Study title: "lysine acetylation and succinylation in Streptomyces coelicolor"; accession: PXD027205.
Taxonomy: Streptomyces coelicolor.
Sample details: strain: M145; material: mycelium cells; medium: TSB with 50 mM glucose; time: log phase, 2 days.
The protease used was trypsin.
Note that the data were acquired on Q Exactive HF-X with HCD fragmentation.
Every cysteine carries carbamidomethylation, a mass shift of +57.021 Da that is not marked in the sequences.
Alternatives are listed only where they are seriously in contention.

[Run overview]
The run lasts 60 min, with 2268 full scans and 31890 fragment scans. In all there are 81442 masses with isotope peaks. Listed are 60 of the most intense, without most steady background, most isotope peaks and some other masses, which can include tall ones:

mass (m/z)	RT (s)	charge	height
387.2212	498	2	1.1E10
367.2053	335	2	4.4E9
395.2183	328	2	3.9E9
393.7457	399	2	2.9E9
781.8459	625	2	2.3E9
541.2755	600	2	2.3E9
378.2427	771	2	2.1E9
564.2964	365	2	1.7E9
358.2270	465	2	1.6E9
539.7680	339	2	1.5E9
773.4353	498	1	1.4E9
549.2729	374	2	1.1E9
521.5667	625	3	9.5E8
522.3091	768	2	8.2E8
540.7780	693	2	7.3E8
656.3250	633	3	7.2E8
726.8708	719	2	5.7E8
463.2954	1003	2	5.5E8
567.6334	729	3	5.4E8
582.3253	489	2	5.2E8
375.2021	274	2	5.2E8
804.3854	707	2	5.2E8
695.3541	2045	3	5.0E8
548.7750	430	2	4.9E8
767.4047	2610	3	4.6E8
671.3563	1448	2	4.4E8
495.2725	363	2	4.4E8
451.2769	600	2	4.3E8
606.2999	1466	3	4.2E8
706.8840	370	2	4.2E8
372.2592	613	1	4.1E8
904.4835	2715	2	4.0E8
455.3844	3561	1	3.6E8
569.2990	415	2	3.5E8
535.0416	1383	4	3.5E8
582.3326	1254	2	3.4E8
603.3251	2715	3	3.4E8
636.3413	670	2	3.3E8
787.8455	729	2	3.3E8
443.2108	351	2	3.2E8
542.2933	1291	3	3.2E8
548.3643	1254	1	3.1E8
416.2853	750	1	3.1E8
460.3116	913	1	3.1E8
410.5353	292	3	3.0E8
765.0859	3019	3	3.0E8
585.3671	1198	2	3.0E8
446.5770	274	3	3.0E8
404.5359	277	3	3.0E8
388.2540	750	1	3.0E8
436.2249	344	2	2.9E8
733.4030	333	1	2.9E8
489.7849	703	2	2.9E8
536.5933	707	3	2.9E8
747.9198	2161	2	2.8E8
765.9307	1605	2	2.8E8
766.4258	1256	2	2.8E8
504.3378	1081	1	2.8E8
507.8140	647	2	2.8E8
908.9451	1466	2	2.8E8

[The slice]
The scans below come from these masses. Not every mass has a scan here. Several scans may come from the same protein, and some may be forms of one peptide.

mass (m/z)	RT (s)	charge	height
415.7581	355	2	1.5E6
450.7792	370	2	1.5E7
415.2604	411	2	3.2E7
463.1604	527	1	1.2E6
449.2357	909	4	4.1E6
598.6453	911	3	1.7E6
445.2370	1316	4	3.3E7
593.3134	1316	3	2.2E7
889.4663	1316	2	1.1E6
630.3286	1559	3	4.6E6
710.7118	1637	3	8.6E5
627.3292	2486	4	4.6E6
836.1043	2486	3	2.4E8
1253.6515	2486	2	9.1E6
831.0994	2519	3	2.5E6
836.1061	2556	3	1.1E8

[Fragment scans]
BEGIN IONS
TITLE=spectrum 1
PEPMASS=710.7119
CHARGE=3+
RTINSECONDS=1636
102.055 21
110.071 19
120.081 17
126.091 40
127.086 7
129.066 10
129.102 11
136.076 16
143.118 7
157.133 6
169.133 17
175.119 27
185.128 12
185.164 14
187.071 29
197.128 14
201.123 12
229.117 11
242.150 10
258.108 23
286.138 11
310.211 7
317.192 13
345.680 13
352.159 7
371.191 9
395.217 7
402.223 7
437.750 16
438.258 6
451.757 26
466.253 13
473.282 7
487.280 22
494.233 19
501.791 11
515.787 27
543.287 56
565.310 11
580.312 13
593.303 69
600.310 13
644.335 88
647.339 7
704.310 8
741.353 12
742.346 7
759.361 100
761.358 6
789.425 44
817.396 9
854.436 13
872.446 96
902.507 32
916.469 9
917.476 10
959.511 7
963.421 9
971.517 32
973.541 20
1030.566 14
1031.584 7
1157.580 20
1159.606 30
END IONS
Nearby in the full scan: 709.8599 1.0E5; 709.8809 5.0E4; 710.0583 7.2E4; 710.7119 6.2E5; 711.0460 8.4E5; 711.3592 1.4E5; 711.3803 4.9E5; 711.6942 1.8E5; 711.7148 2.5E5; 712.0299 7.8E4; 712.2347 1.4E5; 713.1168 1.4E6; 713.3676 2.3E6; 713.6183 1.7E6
ID: AK[Acetyl]HDVPVLAGEVIDTPEAAR [99%]
From: Succinate--CoA ligase [ADP-forming] subunit beta 1 (sucC1, Q9KY56)
Peaks accounted for:
| m/z | ion |
|---|---|
| 102.055 | imm E |
| 110.071 | imm H |
| 126.091 | imm K(ac)-17 |
| 129.066 | AG internal |
| 143.118 | imm K(ac) |
| 157.133 | LA-28 internal |
| 169.133 | VP-28 internal |
| 175.119 | y1 |
| 185.128 | LA internal |
| 187.071 | GE internal |
| 197.128 | VP internal |
| 201.123 | EV-28 internal |
| 229.117 | EV internal |
| 242.150 | b2 |
| 258.108 | AGE internal |
| 286.138 | GEV internal |
| 310.211 | PVL internal |
| 317.192 | y3 |
| 345.680 | b6^2 |
| 352.159 | HDV internal |
| 371.191 | LAGE internal |
| 395.217 | b7^2 |
| 451.757 | b8^2 |
| 487.280 | b9^2 |
| 494.233 | b4 |
| 515.787 | b10^2 |
| 543.287 | y5 |
| 565.310 | a5 |
| 580.312 | b11^2 |
| 593.303 | b5 |
| 644.335 | y6 |
| 741.353 | y7-18 |
| 759.361 | y7 |
| 789.425 | b7 |
| 854.436 | y8-18 |
| 872.446 | y8 |
| 902.507 | b8 |
| 971.517 | y9 |
| 973.541 | b9 |
| 1030.566 | b10 |
| 1157.580 | y11 |
| 1159.606 | b11 |

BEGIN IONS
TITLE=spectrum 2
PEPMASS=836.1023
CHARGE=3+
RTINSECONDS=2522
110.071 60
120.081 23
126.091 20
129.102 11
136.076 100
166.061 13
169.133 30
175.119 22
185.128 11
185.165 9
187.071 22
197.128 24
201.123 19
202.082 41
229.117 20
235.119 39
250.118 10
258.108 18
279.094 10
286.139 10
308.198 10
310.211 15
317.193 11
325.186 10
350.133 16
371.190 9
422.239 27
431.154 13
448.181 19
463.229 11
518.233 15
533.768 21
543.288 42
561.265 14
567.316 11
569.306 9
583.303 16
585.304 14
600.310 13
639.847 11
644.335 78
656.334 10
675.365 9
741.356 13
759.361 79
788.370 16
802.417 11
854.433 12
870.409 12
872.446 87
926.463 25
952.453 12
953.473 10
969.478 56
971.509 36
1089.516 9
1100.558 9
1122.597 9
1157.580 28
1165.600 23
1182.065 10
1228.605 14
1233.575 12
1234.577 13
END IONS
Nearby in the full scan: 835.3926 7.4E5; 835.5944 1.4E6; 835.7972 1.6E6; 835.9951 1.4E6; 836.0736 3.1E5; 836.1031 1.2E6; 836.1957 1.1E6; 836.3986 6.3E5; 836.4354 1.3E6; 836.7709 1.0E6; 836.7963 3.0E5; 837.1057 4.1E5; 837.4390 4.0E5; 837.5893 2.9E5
Relative to scan 1, this peptide measures about 376.17 Da heavier. Recurring here: that scan's y1, y3, y5, y6, y7, y8, y9 and y11. Shifted by that mass, divided by the ion's charge: that scan's b4 to 870.409 (b7 here), b5 to 969.478 (b8 here), b6^2 to 533.768 (b9^2 here), b7 to 1165.600 (b10 here), b7^2 to 583.303 (b10^2 here).
ID: DLFAK[Carbamyl]HDVPVLAGEVIDTPEAAR [85%]; or other [15%]
From: Succinate--CoA ligase [ADP-forming] subunit beta 1 (sucC1, Q9KY56)
Peaks accounted for:
| m/z | ion |
|---|---|
| 110.071 | imm H |
| 120.081 | imm F |
| 169.133 | VP-28 internal |
| 175.119 | y1 |
| 185.128 | LA internal |
| 187.071 | GE internal |
| 197.128 | VP internal |
| 201.123 | a2 |
| 229.117 | b2 |
| 258.108 | AGE internal |
| 286.139 | GEV internal |
| 310.211 | PVL internal |
| 317.193 | y3 |
| 371.190 | LAGE internal |
| 533.768 | b9^2 |
| 543.288 | y5 |
| 567.316 | PVLAGE internal |
| 583.303 | b10^2 |
| 600.310 | b5-18 |
| 639.847 | b11^2 |
| 644.335 | y6 |
| 675.365 | b12^2 |
| 741.356 | y7-18 |
| 759.361 | y7 |
| 854.433 | y8-18 |
| 870.409 | b7 |
| 872.446 | y8 |
| 952.453 | b8-17 |
| 969.478 | b8 |
| 971.509 | y9 |
| 1100.558 | y10 |
| 1157.580 | y11 |
| 1165.600 | b10 |
| 1228.605 | y12 |

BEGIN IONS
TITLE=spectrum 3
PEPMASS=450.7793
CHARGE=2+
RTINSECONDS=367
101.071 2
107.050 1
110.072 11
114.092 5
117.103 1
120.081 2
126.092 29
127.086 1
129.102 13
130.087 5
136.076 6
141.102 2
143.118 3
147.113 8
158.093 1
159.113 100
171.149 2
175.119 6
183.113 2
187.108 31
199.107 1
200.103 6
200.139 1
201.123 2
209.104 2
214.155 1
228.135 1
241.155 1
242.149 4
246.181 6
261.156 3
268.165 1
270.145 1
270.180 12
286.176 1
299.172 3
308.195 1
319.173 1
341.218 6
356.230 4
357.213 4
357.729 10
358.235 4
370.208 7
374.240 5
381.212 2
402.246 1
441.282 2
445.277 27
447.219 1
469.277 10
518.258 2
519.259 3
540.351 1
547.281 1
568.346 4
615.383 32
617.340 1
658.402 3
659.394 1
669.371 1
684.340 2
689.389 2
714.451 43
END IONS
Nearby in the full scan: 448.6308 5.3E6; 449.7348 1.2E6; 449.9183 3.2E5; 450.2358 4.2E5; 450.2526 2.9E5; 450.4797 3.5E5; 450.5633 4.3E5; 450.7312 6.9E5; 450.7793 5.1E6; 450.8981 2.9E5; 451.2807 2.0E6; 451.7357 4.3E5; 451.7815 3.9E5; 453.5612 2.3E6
ID: SVVK[Acetyl]AQVK [99%]
From: Succinate--CoA ligase [ADP-forming] subunit beta 1 (sucC1, Q9KY56)
Peaks accounted for:
| m/z | ion |
|---|---|
| 101.071 | imm Q |
| 126.092 | imm K(ac)-17 |
| 129.102 | y1-18 |
| 130.087 | y1-17 |
| 143.118 | imm K(ac) |
| 147.113 | y1 |
| 159.113 | a2 |
| 187.108 | b2 |
| 200.103 | AQ internal |
| 200.139 | QV-28 internal |
| 214.155 | K[Acetyl]A-28 internal |
| 228.135 | QV internal |
| 242.149 | K[Acetyl]A internal |
| 246.181 | y2 |
| 268.165 | b3-18 |
| 270.180 | VK[Acetyl] internal |
| 286.176 | b3 |
| 299.172 | AQV internal |
| 308.195 | y5^2 |
| 341.218 | VK[Acetyl]A internal |
| 356.230 | y3-18 |
| 357.213 | y3-17 |
| 357.729 | y6^2 |
| 370.208 | K[Acetyl]AQ internal |
| 374.240 | y3 |
| 445.277 | y4 |
| 469.277 | VK[Acetyl]AQ internal |
| 615.383 | y5 |
| 714.451 | y6 |

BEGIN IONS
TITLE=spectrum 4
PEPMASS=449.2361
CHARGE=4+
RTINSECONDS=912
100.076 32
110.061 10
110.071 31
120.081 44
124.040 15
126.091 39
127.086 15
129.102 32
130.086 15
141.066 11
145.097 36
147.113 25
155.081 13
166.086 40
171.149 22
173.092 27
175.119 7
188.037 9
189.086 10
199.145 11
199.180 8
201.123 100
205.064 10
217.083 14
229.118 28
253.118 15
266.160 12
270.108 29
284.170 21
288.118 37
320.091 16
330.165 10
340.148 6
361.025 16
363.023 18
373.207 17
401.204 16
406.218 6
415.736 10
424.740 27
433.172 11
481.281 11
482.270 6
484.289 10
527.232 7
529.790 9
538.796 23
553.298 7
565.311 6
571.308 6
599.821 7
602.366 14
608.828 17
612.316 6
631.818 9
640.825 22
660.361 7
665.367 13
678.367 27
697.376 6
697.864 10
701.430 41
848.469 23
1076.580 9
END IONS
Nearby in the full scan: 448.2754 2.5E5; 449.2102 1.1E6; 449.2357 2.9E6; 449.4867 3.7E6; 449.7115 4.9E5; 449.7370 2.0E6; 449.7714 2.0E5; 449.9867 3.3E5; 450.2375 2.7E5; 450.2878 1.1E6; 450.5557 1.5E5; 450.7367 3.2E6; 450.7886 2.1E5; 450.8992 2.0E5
ID: ATDILGM[Oxidation]DIK[Acetyl]GHTVHK [99%]
From: Succinate--CoA ligase [ADP-forming] subunit beta 1 (sucC1, Q9KY56)
Peaks accounted for:
| m/z | ion |
|---|---|
| 110.071 | imm H |
| 126.091 | imm K(ac)-17 |
| 129.102 | y1-18 |
| 130.086 | y1-17 |
| 145.097 | a2 |
| 147.113 | y1 |
| 155.081 | b2-18 |
| 173.092 | b2 |
| 266.160 | y2-18 |
| 270.108 | b3-18 |
| 284.170 | y2 |
| 288.118 | b3 |
| 320.091 | GM[Oxidation]D internal |
| 330.165 | TDI internal |
| 373.207 | a4 |
| 401.204 | b4 |
| 415.736 | y7-18^2 |
| 424.740 | y7^2 |
| 433.172 | LGM[Oxidation]D internal |
| 481.281 | y8^2 |
| 484.289 | y4 |
| 529.790 | y9-18^2 |
| 538.796 | y9^2 |
| 553.298 | b6-18 |
| 571.308 | b6 |
| 608.828 | y11-64^2 |
| 612.316 | y10^2 |
| 631.818 | y11-18^2 |
| 640.825 | y11^2 |
| 660.361 | y6-18 |
| 678.367 | y6 |
| 848.469 | y7 |
| 1076.580 | y9 |

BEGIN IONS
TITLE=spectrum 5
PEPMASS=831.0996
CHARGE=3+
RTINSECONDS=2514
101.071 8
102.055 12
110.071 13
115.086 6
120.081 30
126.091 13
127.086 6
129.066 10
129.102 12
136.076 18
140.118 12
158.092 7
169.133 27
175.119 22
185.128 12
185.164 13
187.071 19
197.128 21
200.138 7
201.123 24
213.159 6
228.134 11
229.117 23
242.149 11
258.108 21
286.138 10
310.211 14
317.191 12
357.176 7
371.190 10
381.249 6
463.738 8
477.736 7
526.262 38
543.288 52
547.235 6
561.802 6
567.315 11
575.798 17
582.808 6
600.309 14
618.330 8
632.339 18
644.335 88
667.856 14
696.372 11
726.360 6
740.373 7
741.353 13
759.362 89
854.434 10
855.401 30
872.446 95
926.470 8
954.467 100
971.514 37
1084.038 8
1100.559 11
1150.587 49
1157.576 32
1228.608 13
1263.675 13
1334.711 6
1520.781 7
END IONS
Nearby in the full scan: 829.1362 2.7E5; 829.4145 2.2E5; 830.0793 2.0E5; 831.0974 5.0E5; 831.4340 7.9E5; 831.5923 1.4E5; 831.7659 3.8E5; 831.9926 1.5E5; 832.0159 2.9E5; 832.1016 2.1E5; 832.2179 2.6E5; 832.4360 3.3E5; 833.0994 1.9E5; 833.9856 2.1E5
Compared with scan 2, the neutral mass is about 15.01 Da lighter. Recurring here: that scan's y5, y6, y7, y8, y9, y10, y11 and y12. Shifted by that mass, divided by the ion's charge: that scan's b7 to 855.401, b8 to 954.467, b9^2 to 526.262, b10 to 1150.587, b10^2 to 575.798.
ID: DLFAK[Formyl]HDVPVLAGEVIDTPEAAR [85%]; or other [15%]
From: Succinate--CoA ligase [ADP-forming] subunit beta 1 (sucC1, Q9KY56)
Peaks accounted for:
| m/z | ion |
|---|---|
| 101.071 | AG-28 internal |
| 102.055 | imm E |
| 110.071 | imm H |
| 120.081 | imm F |
| 129.066 | AG internal |
| 158.092 | y1-17 |
| 169.133 | VP-28 internal |
| 175.119 | y1 |
| 185.128 | LA internal |
| 185.164 | VL-28 internal |
| 187.071 | GE internal |
| 197.128 | VP internal |
| 200.138 | AK[Formyl]-28 internal |
| 201.123 | a2 |
| 213.159 | VL internal |
| 228.134 | AK[Formyl] internal |
| 229.117 | b2 |
| 242.149 | LAG internal |
| 258.108 | AGE internal |
| 286.138 | GEV internal |
| 310.211 | PVL internal |
| 317.191 | y3 |
| 357.176 | AGEV internal |
| 371.190 | LAGE internal |
| 381.249 | PVLA internal |
| 477.736 | b8^2 |
| 526.262 | b9^2 |
| 543.288 | y5 |
| 567.315 | PVLAGE internal |
| 575.798 | b10^2 |
| 632.339 | b11^2 |
| 644.335 | y6 |
| 667.856 | b12^2 |
| 696.372 | b13^2 |
| 740.373 | b6 |
| 741.353 | y7-18 |
| 759.362 | y7 |
| 854.434 | y8-18 |
| 855.401 | b7 |
| 872.446 | y8 |
| 926.470 | a8 |
| 954.467 | b8 |
| 971.514 | y9 |
| 1100.559 | y10 |
| 1150.587 | b10 |
| 1157.576 | y11 |
| 1228.608 | y12 |
| 1263.675 | b11 |
| 1334.711 | b12 |
| 1520.781 | b14 |

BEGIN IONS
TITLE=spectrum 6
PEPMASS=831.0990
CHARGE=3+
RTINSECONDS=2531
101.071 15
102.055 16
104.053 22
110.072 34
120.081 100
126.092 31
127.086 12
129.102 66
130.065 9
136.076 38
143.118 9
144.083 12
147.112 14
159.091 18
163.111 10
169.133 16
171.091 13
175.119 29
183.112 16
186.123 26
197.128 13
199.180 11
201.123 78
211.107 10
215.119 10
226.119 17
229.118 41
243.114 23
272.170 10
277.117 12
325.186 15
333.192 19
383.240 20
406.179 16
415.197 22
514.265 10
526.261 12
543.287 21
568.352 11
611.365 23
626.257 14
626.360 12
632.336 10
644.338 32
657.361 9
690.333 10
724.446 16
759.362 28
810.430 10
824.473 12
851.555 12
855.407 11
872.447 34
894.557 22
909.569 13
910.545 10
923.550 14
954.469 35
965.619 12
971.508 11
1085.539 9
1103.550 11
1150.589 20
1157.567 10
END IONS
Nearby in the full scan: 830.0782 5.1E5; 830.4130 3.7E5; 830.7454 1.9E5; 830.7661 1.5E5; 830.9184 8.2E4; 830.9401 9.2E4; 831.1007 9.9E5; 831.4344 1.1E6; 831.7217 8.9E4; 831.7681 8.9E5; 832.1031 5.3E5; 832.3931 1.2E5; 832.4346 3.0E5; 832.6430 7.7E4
Same precursor as scan 5 and at about the same time. The peaks in common include that scan's b11^2, y1, y5, y6, y7, y8, y9 and y11.
ID: DLFAK[Formyl]HDVPVLAGEVIDTPEAAR [75%]; or other [25%]
From: Succinate--CoA ligase [ADP-forming] subunit beta 1 (sucC1, Q9KY56), if the peptide is right
Peaks accounted for:
| m/z | ion |
|---|---|
| 102.055 | imm E |
| 110.072 | imm H |
| 120.081 | imm F |
| 169.133 | VP-28 internal |
| 175.119 | y1 |
| 197.128 | VP internal |
| 201.123 | a2 |
| 211.107 | b2-18 |
| 229.118 | b2 |
| 526.261 | b9^2 |
| 543.287 | y5 |
| 632.336 | b11^2 |
| 644.338 | y6 |
| 759.362 | y7 |
| 810.430 | b15^2 |
| 855.407 | b7 |
| 872.447 | y8 |
| 954.469 | b8 |
| 971.508 | y9 |
| 1150.589 | b10 |
| 1157.567 | y11 |

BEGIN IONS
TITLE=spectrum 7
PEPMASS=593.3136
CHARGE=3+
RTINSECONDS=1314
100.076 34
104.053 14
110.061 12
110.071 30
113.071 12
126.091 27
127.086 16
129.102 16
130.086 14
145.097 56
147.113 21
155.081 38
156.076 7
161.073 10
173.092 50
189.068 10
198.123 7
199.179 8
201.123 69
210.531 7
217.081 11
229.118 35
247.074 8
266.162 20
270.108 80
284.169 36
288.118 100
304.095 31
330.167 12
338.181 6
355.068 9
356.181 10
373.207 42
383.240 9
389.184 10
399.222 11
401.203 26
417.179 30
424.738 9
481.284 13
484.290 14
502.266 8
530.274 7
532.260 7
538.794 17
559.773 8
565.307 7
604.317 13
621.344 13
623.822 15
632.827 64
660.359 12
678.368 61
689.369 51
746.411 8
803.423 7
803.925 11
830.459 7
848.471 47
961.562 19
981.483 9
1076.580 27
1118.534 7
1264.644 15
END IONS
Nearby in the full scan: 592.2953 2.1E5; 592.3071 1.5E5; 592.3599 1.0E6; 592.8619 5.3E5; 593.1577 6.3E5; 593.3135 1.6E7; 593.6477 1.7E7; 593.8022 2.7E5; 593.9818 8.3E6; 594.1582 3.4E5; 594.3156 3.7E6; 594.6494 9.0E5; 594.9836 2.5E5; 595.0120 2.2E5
Relative to scan 4, the neutral mass is about 16.00 Da lighter. The peaks in common include scan 4's y2, y4, y6, y7, y7^2, y8^2, y9 and y9^2. Shifted by that mass, divided by the ion's charge: scan 4's y10^2 to 604.317, y11^2 to 632.827.
ID: ATDILGMDIK[Acetyl]GHTVHK [99%]
From: Succinate--CoA ligase [ADP-forming] subunit beta 1 (sucC1, Q9KY56)
Peaks accounted for:
| m/z | ion |
|---|---|
| 104.053 | imm M |
| 110.071 | imm H |
| 126.091 | imm K(ac)-17 |
| 129.102 | y1-18 |
| 130.086 | y1-17 |
| 145.097 | a2 |
| 147.113 | y1 |
| 155.081 | b2-18 |
| 161.073 | GM-28 internal |
| 173.092 | b2 |
| 189.068 | GM internal |
| 201.123 | TV internal |
| 217.081 | TD internal |
| 229.118 | DI internal |
| 247.074 | MD internal |
| 266.162 | y2-18 |
| 270.108 | b3-18 |
| 284.169 | y2 |
| 288.118 | b3 |
| 304.095 | GMD internal |
| 330.167 | TDI internal |
| 338.181 | HTV internal |
| 373.207 | a4 |
| 383.240 | y3 |
| 399.222 | DIK[Acetyl] internal |
| 401.203 | b4 |
| 417.179 | LGMD internal |
| 424.738 | y7^2 |
| 481.284 | y8^2 |
| 484.290 | y4 |
| 538.794 | y9^2 |
| 604.317 | y10^2 |
| 621.344 | y5 |
| 623.822 | y11-18^2 |
| 632.827 | y11^2 |
| 660.359 | y6-18 |
| 678.368 | y6 |
| 689.369 | y12^2 |
| 803.423 | y14^2 |
| 803.925 | y14^2+i |
| 830.459 | y7-18 |
| 848.471 | y7 |
| 961.562 | y8 |
| 1076.580 | y9 |
| 1264.644 | y11 |

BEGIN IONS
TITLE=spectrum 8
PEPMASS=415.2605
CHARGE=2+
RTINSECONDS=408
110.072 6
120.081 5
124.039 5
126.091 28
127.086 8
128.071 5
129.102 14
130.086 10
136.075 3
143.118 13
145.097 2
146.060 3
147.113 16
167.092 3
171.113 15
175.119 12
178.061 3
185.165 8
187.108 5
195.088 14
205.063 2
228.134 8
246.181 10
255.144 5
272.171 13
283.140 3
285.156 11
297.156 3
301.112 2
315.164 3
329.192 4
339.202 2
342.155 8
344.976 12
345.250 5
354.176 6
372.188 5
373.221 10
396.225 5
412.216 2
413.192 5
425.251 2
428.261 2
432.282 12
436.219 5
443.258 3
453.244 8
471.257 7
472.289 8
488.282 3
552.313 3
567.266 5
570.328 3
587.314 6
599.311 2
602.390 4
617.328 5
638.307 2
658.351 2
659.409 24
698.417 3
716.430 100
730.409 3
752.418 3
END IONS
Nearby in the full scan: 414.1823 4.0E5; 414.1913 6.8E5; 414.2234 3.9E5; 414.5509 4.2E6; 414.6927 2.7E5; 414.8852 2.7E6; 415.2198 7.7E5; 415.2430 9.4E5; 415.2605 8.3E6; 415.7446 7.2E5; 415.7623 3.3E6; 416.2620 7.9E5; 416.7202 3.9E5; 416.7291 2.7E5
ID: LGGK[Acetyl]SVVK [99%]
From: Succinate--CoA ligase [ADP-forming] subunit beta 1 (sucC1, Q9KY56)
Peaks accounted for:
| m/z | ion |
|---|---|
| 126.091 | imm K(ac)-17 |
| 129.102 | y1-18 |
| 130.086 | y1-17 |
| 143.118 | a2 |
| 147.113 | y1 |
| 171.113 | b2 |
| 187.108 | SV internal |
| 228.134 | b3 |
| 246.181 | y2 |
| 285.156 | GGK[Acetyl] internal |
| 297.156 | GK[Acetyl]S-18 internal |
| 315.164 | GK[Acetyl]S internal |
| 345.250 | y3 |
| 372.188 | GGK[Acetyl]S internal |
| 432.282 | y4 |
| 602.390 | y5 |
| 659.409 | y6 |
| 698.417 | y7-18 |
| 716.430 | y7 |

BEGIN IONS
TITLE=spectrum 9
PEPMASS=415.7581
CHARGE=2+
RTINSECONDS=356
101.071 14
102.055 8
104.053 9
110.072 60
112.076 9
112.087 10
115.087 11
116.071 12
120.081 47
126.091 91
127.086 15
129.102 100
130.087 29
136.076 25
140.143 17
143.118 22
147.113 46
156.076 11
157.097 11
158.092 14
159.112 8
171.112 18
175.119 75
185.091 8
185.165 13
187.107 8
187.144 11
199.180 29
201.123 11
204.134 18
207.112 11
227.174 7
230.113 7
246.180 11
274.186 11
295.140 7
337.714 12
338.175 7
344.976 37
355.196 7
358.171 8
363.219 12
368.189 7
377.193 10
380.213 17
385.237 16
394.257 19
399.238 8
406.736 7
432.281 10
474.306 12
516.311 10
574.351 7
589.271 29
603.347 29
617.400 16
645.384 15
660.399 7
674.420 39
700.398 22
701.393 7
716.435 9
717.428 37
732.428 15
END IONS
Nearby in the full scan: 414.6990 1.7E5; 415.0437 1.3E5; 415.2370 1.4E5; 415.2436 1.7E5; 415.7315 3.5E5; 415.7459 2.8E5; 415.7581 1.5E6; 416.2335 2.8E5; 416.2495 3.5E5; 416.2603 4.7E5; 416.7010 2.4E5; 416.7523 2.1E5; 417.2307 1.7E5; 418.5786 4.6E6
Compared with scan 8, the neutral mass is about 1.00 Da heavier. The peaks in common include scan 8's b2, y1, y2 and y4. Shifted by that mass: scan 8's y6 to 660.399, y7 to 717.428.
ID: LGGK[Carbamyl]SVVK [85%]; or [Carbamyl]-LGGKSVVK [5%]
From: Succinate--CoA ligase [ADP-forming] subunit beta 1 (sucC1, Q9KY56)
Peaks accounted for (top candidate):
| m/z | ion |
|---|---|
| 129.102 | y1-18 |
| 130.087 | y1-17 |
| 143.118 | a2 |
| 147.113 | y1 |
| 171.112 | b2 |
| 246.180 | y2 |
| 399.238 | b4 |
| 432.281 | y4 |
| 660.399 | y6 |
| 700.398 | y7-17 |
| 717.428 | y7 |

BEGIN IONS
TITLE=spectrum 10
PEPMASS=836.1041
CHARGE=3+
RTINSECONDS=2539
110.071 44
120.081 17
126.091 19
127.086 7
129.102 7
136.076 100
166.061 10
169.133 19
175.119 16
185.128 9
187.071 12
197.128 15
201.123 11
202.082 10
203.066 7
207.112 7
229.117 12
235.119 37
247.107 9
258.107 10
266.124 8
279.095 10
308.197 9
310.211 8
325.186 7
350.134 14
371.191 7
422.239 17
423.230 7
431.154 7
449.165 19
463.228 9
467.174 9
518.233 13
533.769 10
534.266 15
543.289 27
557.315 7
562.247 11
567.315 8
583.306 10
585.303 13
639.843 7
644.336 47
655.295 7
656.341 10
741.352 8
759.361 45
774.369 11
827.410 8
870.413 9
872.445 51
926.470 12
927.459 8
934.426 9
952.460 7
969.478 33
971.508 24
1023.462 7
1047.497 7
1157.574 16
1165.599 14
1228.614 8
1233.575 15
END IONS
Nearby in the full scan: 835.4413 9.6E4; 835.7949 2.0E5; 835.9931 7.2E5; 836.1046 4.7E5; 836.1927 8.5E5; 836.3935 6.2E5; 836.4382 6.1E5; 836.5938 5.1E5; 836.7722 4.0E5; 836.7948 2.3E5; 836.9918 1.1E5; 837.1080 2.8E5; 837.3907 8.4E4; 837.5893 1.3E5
Same precursor as scan 2 and at about the same time. The peaks in common include that scan's y1, y5, y6, y7, y8, y9, y11 and y12.
ID: DLFAK[Carbamyl]HDVPVLAGEVIDTPEAAR [85%]; or other [15%]
From: Succinate--CoA ligase [ADP-forming] subunit beta 1 (sucC1, Q9KY56)
Peaks accounted for:
| m/z | ion |
|---|---|
| 110.071 | imm H |
| 120.081 | imm F |
| 169.133 | VP-28 internal |
| 175.119 | y1 |
| 185.128 | LA internal |
| 187.071 | GE internal |
| 197.128 | VP internal |
| 201.123 | a2 |
| 229.117 | b2 |
| 258.107 | AGE internal |
| 310.211 | PVL internal |
| 371.191 | LAGE internal |
| 533.769 | b9^2 |
| 543.289 | y5 |
| 567.315 | PVLAGE internal |
| 583.306 | b10^2 |
| 639.843 | b11^2 |
| 644.336 | y6 |
| 741.352 | y7-18 |
| 759.361 | y7 |
| 870.413 | b7 |
| 872.445 | y8 |
| 952.460 | b8-17 |
| 969.478 | b8 |
| 971.508 | y9 |
| 1157.574 | y11 |
| 1165.599 | b10 |
| 1228.614 | y12 |

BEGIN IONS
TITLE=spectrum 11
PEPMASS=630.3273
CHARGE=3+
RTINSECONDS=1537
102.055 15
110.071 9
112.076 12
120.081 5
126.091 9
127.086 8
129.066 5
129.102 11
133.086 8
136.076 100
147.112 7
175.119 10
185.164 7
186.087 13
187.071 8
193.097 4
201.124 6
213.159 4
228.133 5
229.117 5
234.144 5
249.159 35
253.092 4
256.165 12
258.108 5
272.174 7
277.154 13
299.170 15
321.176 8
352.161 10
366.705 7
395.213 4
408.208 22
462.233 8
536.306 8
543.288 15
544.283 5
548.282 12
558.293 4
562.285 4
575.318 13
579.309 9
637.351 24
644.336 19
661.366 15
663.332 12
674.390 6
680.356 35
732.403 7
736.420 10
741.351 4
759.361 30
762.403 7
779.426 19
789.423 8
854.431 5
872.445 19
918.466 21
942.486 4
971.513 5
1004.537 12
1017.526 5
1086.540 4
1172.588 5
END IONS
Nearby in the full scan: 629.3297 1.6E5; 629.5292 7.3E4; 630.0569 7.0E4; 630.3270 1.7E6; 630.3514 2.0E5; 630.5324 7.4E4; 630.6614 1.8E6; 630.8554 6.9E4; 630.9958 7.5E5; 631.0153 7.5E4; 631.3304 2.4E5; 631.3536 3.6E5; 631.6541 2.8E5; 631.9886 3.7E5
Compared with scan 1, this peptide measures about 241.15 Da lighter. Shared peaks include that scan's y1, y5, y6, y7, y8 and y9. Shifted by that mass, divided by the ion's charge: scan 1's b7 to 548.282 (b5 here), b8 to 661.366 (b6 here), b9 to 732.403 (b7 here), b9^2 to 366.705 (b7^2 here), b10 to 789.423 (b8 here).
ID: HDVPVLAGEVIDTPEAAR [90%]
From: Succinate--CoA ligase [ADP-forming] subunit beta 1 (sucC1, Q9KY56)
Peaks accounted for:
| m/z | ion |
|---|---|
| 102.055 | imm E |
| 110.071 | imm H |
| 175.119 | y1 |
| 253.092 | b2 |
| 258.108 | AGE internal |
| 352.161 | b3 |
| 366.705 | b7^2 |
| 395.213 | b8^2 |
| 543.288 | y5 |
| 548.282 | b5 |
| 644.336 | y6 |
| 661.366 | b6 |
| 732.403 | b7 |
| 741.351 | y7-18 |
| 759.361 | y7 |
| 789.423 | b8 |
| 854.431 | y8-18 |
| 872.445 | y8 |
| 918.466 | b9 |
| 971.513 | y9 |
| 1017.526 | b10 |

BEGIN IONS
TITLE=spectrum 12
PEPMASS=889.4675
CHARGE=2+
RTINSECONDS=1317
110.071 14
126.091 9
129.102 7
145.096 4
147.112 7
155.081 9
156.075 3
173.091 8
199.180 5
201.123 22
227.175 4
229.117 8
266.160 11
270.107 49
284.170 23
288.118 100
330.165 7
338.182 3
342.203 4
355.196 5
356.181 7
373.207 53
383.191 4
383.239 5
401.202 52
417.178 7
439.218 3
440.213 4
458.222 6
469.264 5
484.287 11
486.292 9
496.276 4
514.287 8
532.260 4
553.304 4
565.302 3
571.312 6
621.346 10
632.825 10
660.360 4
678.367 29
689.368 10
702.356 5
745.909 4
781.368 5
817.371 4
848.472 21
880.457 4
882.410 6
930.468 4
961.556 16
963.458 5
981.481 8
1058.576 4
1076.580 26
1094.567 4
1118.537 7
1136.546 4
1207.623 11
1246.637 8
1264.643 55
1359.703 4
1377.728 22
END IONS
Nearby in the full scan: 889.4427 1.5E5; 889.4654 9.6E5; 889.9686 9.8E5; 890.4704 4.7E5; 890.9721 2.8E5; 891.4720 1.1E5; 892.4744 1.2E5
The same neutral mass as scan 7, at another charge and at about the same time. The peaks in common include scan 7's y5, y6, y7, y8, y9, y11, y11^2 and y12^2.
ID: ATDILGMDIK[Acetyl]GHTVHK [99%]
From: Succinate--CoA ligase [ADP-forming] subunit beta 1 (sucC1, Q9KY56)
Peaks accounted for:
| m/z | ion |
|---|---|
| 110.071 | imm H |
| 126.091 | imm K(ac)-17 |
| 129.102 | y1-18 |
| 145.096 | a2 |
| 147.112 | y1 |
| 155.081 | b2-18 |
| 173.091 | b2 |
| 199.180 | IL-28 internal |
| 201.123 | TV internal |
| 227.175 | IL internal |
| 229.117 | DI internal |
| 266.160 | y2-18 |
| 270.107 | b3-18 |
| 284.170 | y2 |
| 288.118 | b3 |
| 330.165 | TDI internal |
| 338.182 | HTV internal |
| 342.203 | DIL internal |
| 373.207 | a4 |
| 383.191 | b4-18 |
| 383.239 | y3 |
| 401.202 | b4 |
| 417.178 | LGMD internal |
| 484.287 | y4 |
| 486.292 | a5 |
| 496.276 | b5-18 |
| 514.287 | b5 |
| 571.312 | b6 |
| 621.346 | y5 |
| 632.825 | y11^2 |
| 660.360 | y6-18 |
| 678.367 | y6 |
| 689.368 | y12^2 |
| 745.909 | y13^2 |
| 817.371 | b8 |
| 848.472 | y7 |
| 880.457 | parent-18^2 |
| 961.556 | y8 |
| 1058.576 | y9-18 |
| 1076.580 | y9 |
| 1207.623 | y10 |
| 1246.637 | y11-18 |
| 1264.643 | y11 |
| 1377.728 | y12 |

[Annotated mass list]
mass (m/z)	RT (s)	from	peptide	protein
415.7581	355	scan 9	LGGK[Carbamyl]SVVK (site uncertain)	sucC1
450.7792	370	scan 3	SVVK[Acetyl]AQVK	sucC1
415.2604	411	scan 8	LGGK[Acetyl]SVVK	sucC1
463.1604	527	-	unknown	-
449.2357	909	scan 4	ATDILGM[Oxidation]DIK[Acetyl]GHTVHK	sucC1
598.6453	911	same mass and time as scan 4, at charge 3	ATDILGM[Oxidation]DIK[Acetyl]GHTVHK	sucC1
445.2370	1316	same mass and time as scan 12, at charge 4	ATDILGMDIK[Acetyl]GHTVHK	sucC1
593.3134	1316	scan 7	ATDILGMDIK[Acetyl]GHTVHK	sucC1
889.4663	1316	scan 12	ATDILGMDIK[Acetyl]GHTVHK	sucC1
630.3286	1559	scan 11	HDVPVLAGEVIDTPEAAR	sucC1
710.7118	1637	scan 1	AK[Acetyl]HDVPVLAGEVIDTPEAAR	sucC1
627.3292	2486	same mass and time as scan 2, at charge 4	DLFAK[Carbamyl]HDVPVLAGEVIDTPEAAR	sucC1
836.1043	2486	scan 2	DLFAK[Carbamyl]HDVPVLAGEVIDTPEAAR	sucC1
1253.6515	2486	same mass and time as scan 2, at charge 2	DLFAK[Carbamyl]HDVPVLAGEVIDTPEAAR	sucC1
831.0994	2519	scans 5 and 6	DLFAK[Formyl]HDVPVLAGEVIDTPEAAR	sucC1
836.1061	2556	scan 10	DLFAK[Carbamyl]HDVPVLAGEVIDTPEAAR	sucC1

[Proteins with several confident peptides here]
- Scans 1, 2, 3, 4, 5, 7, 8, 9, 10, 11 and 12: 6 peptides of Succinate--CoA ligase [ADP-forming] subunit beta 1 (sucC1, Q9KY56). These scans cover residues 10-32, 38-49 and 72-87 of its 394 residues. Scan 6 may belong here too.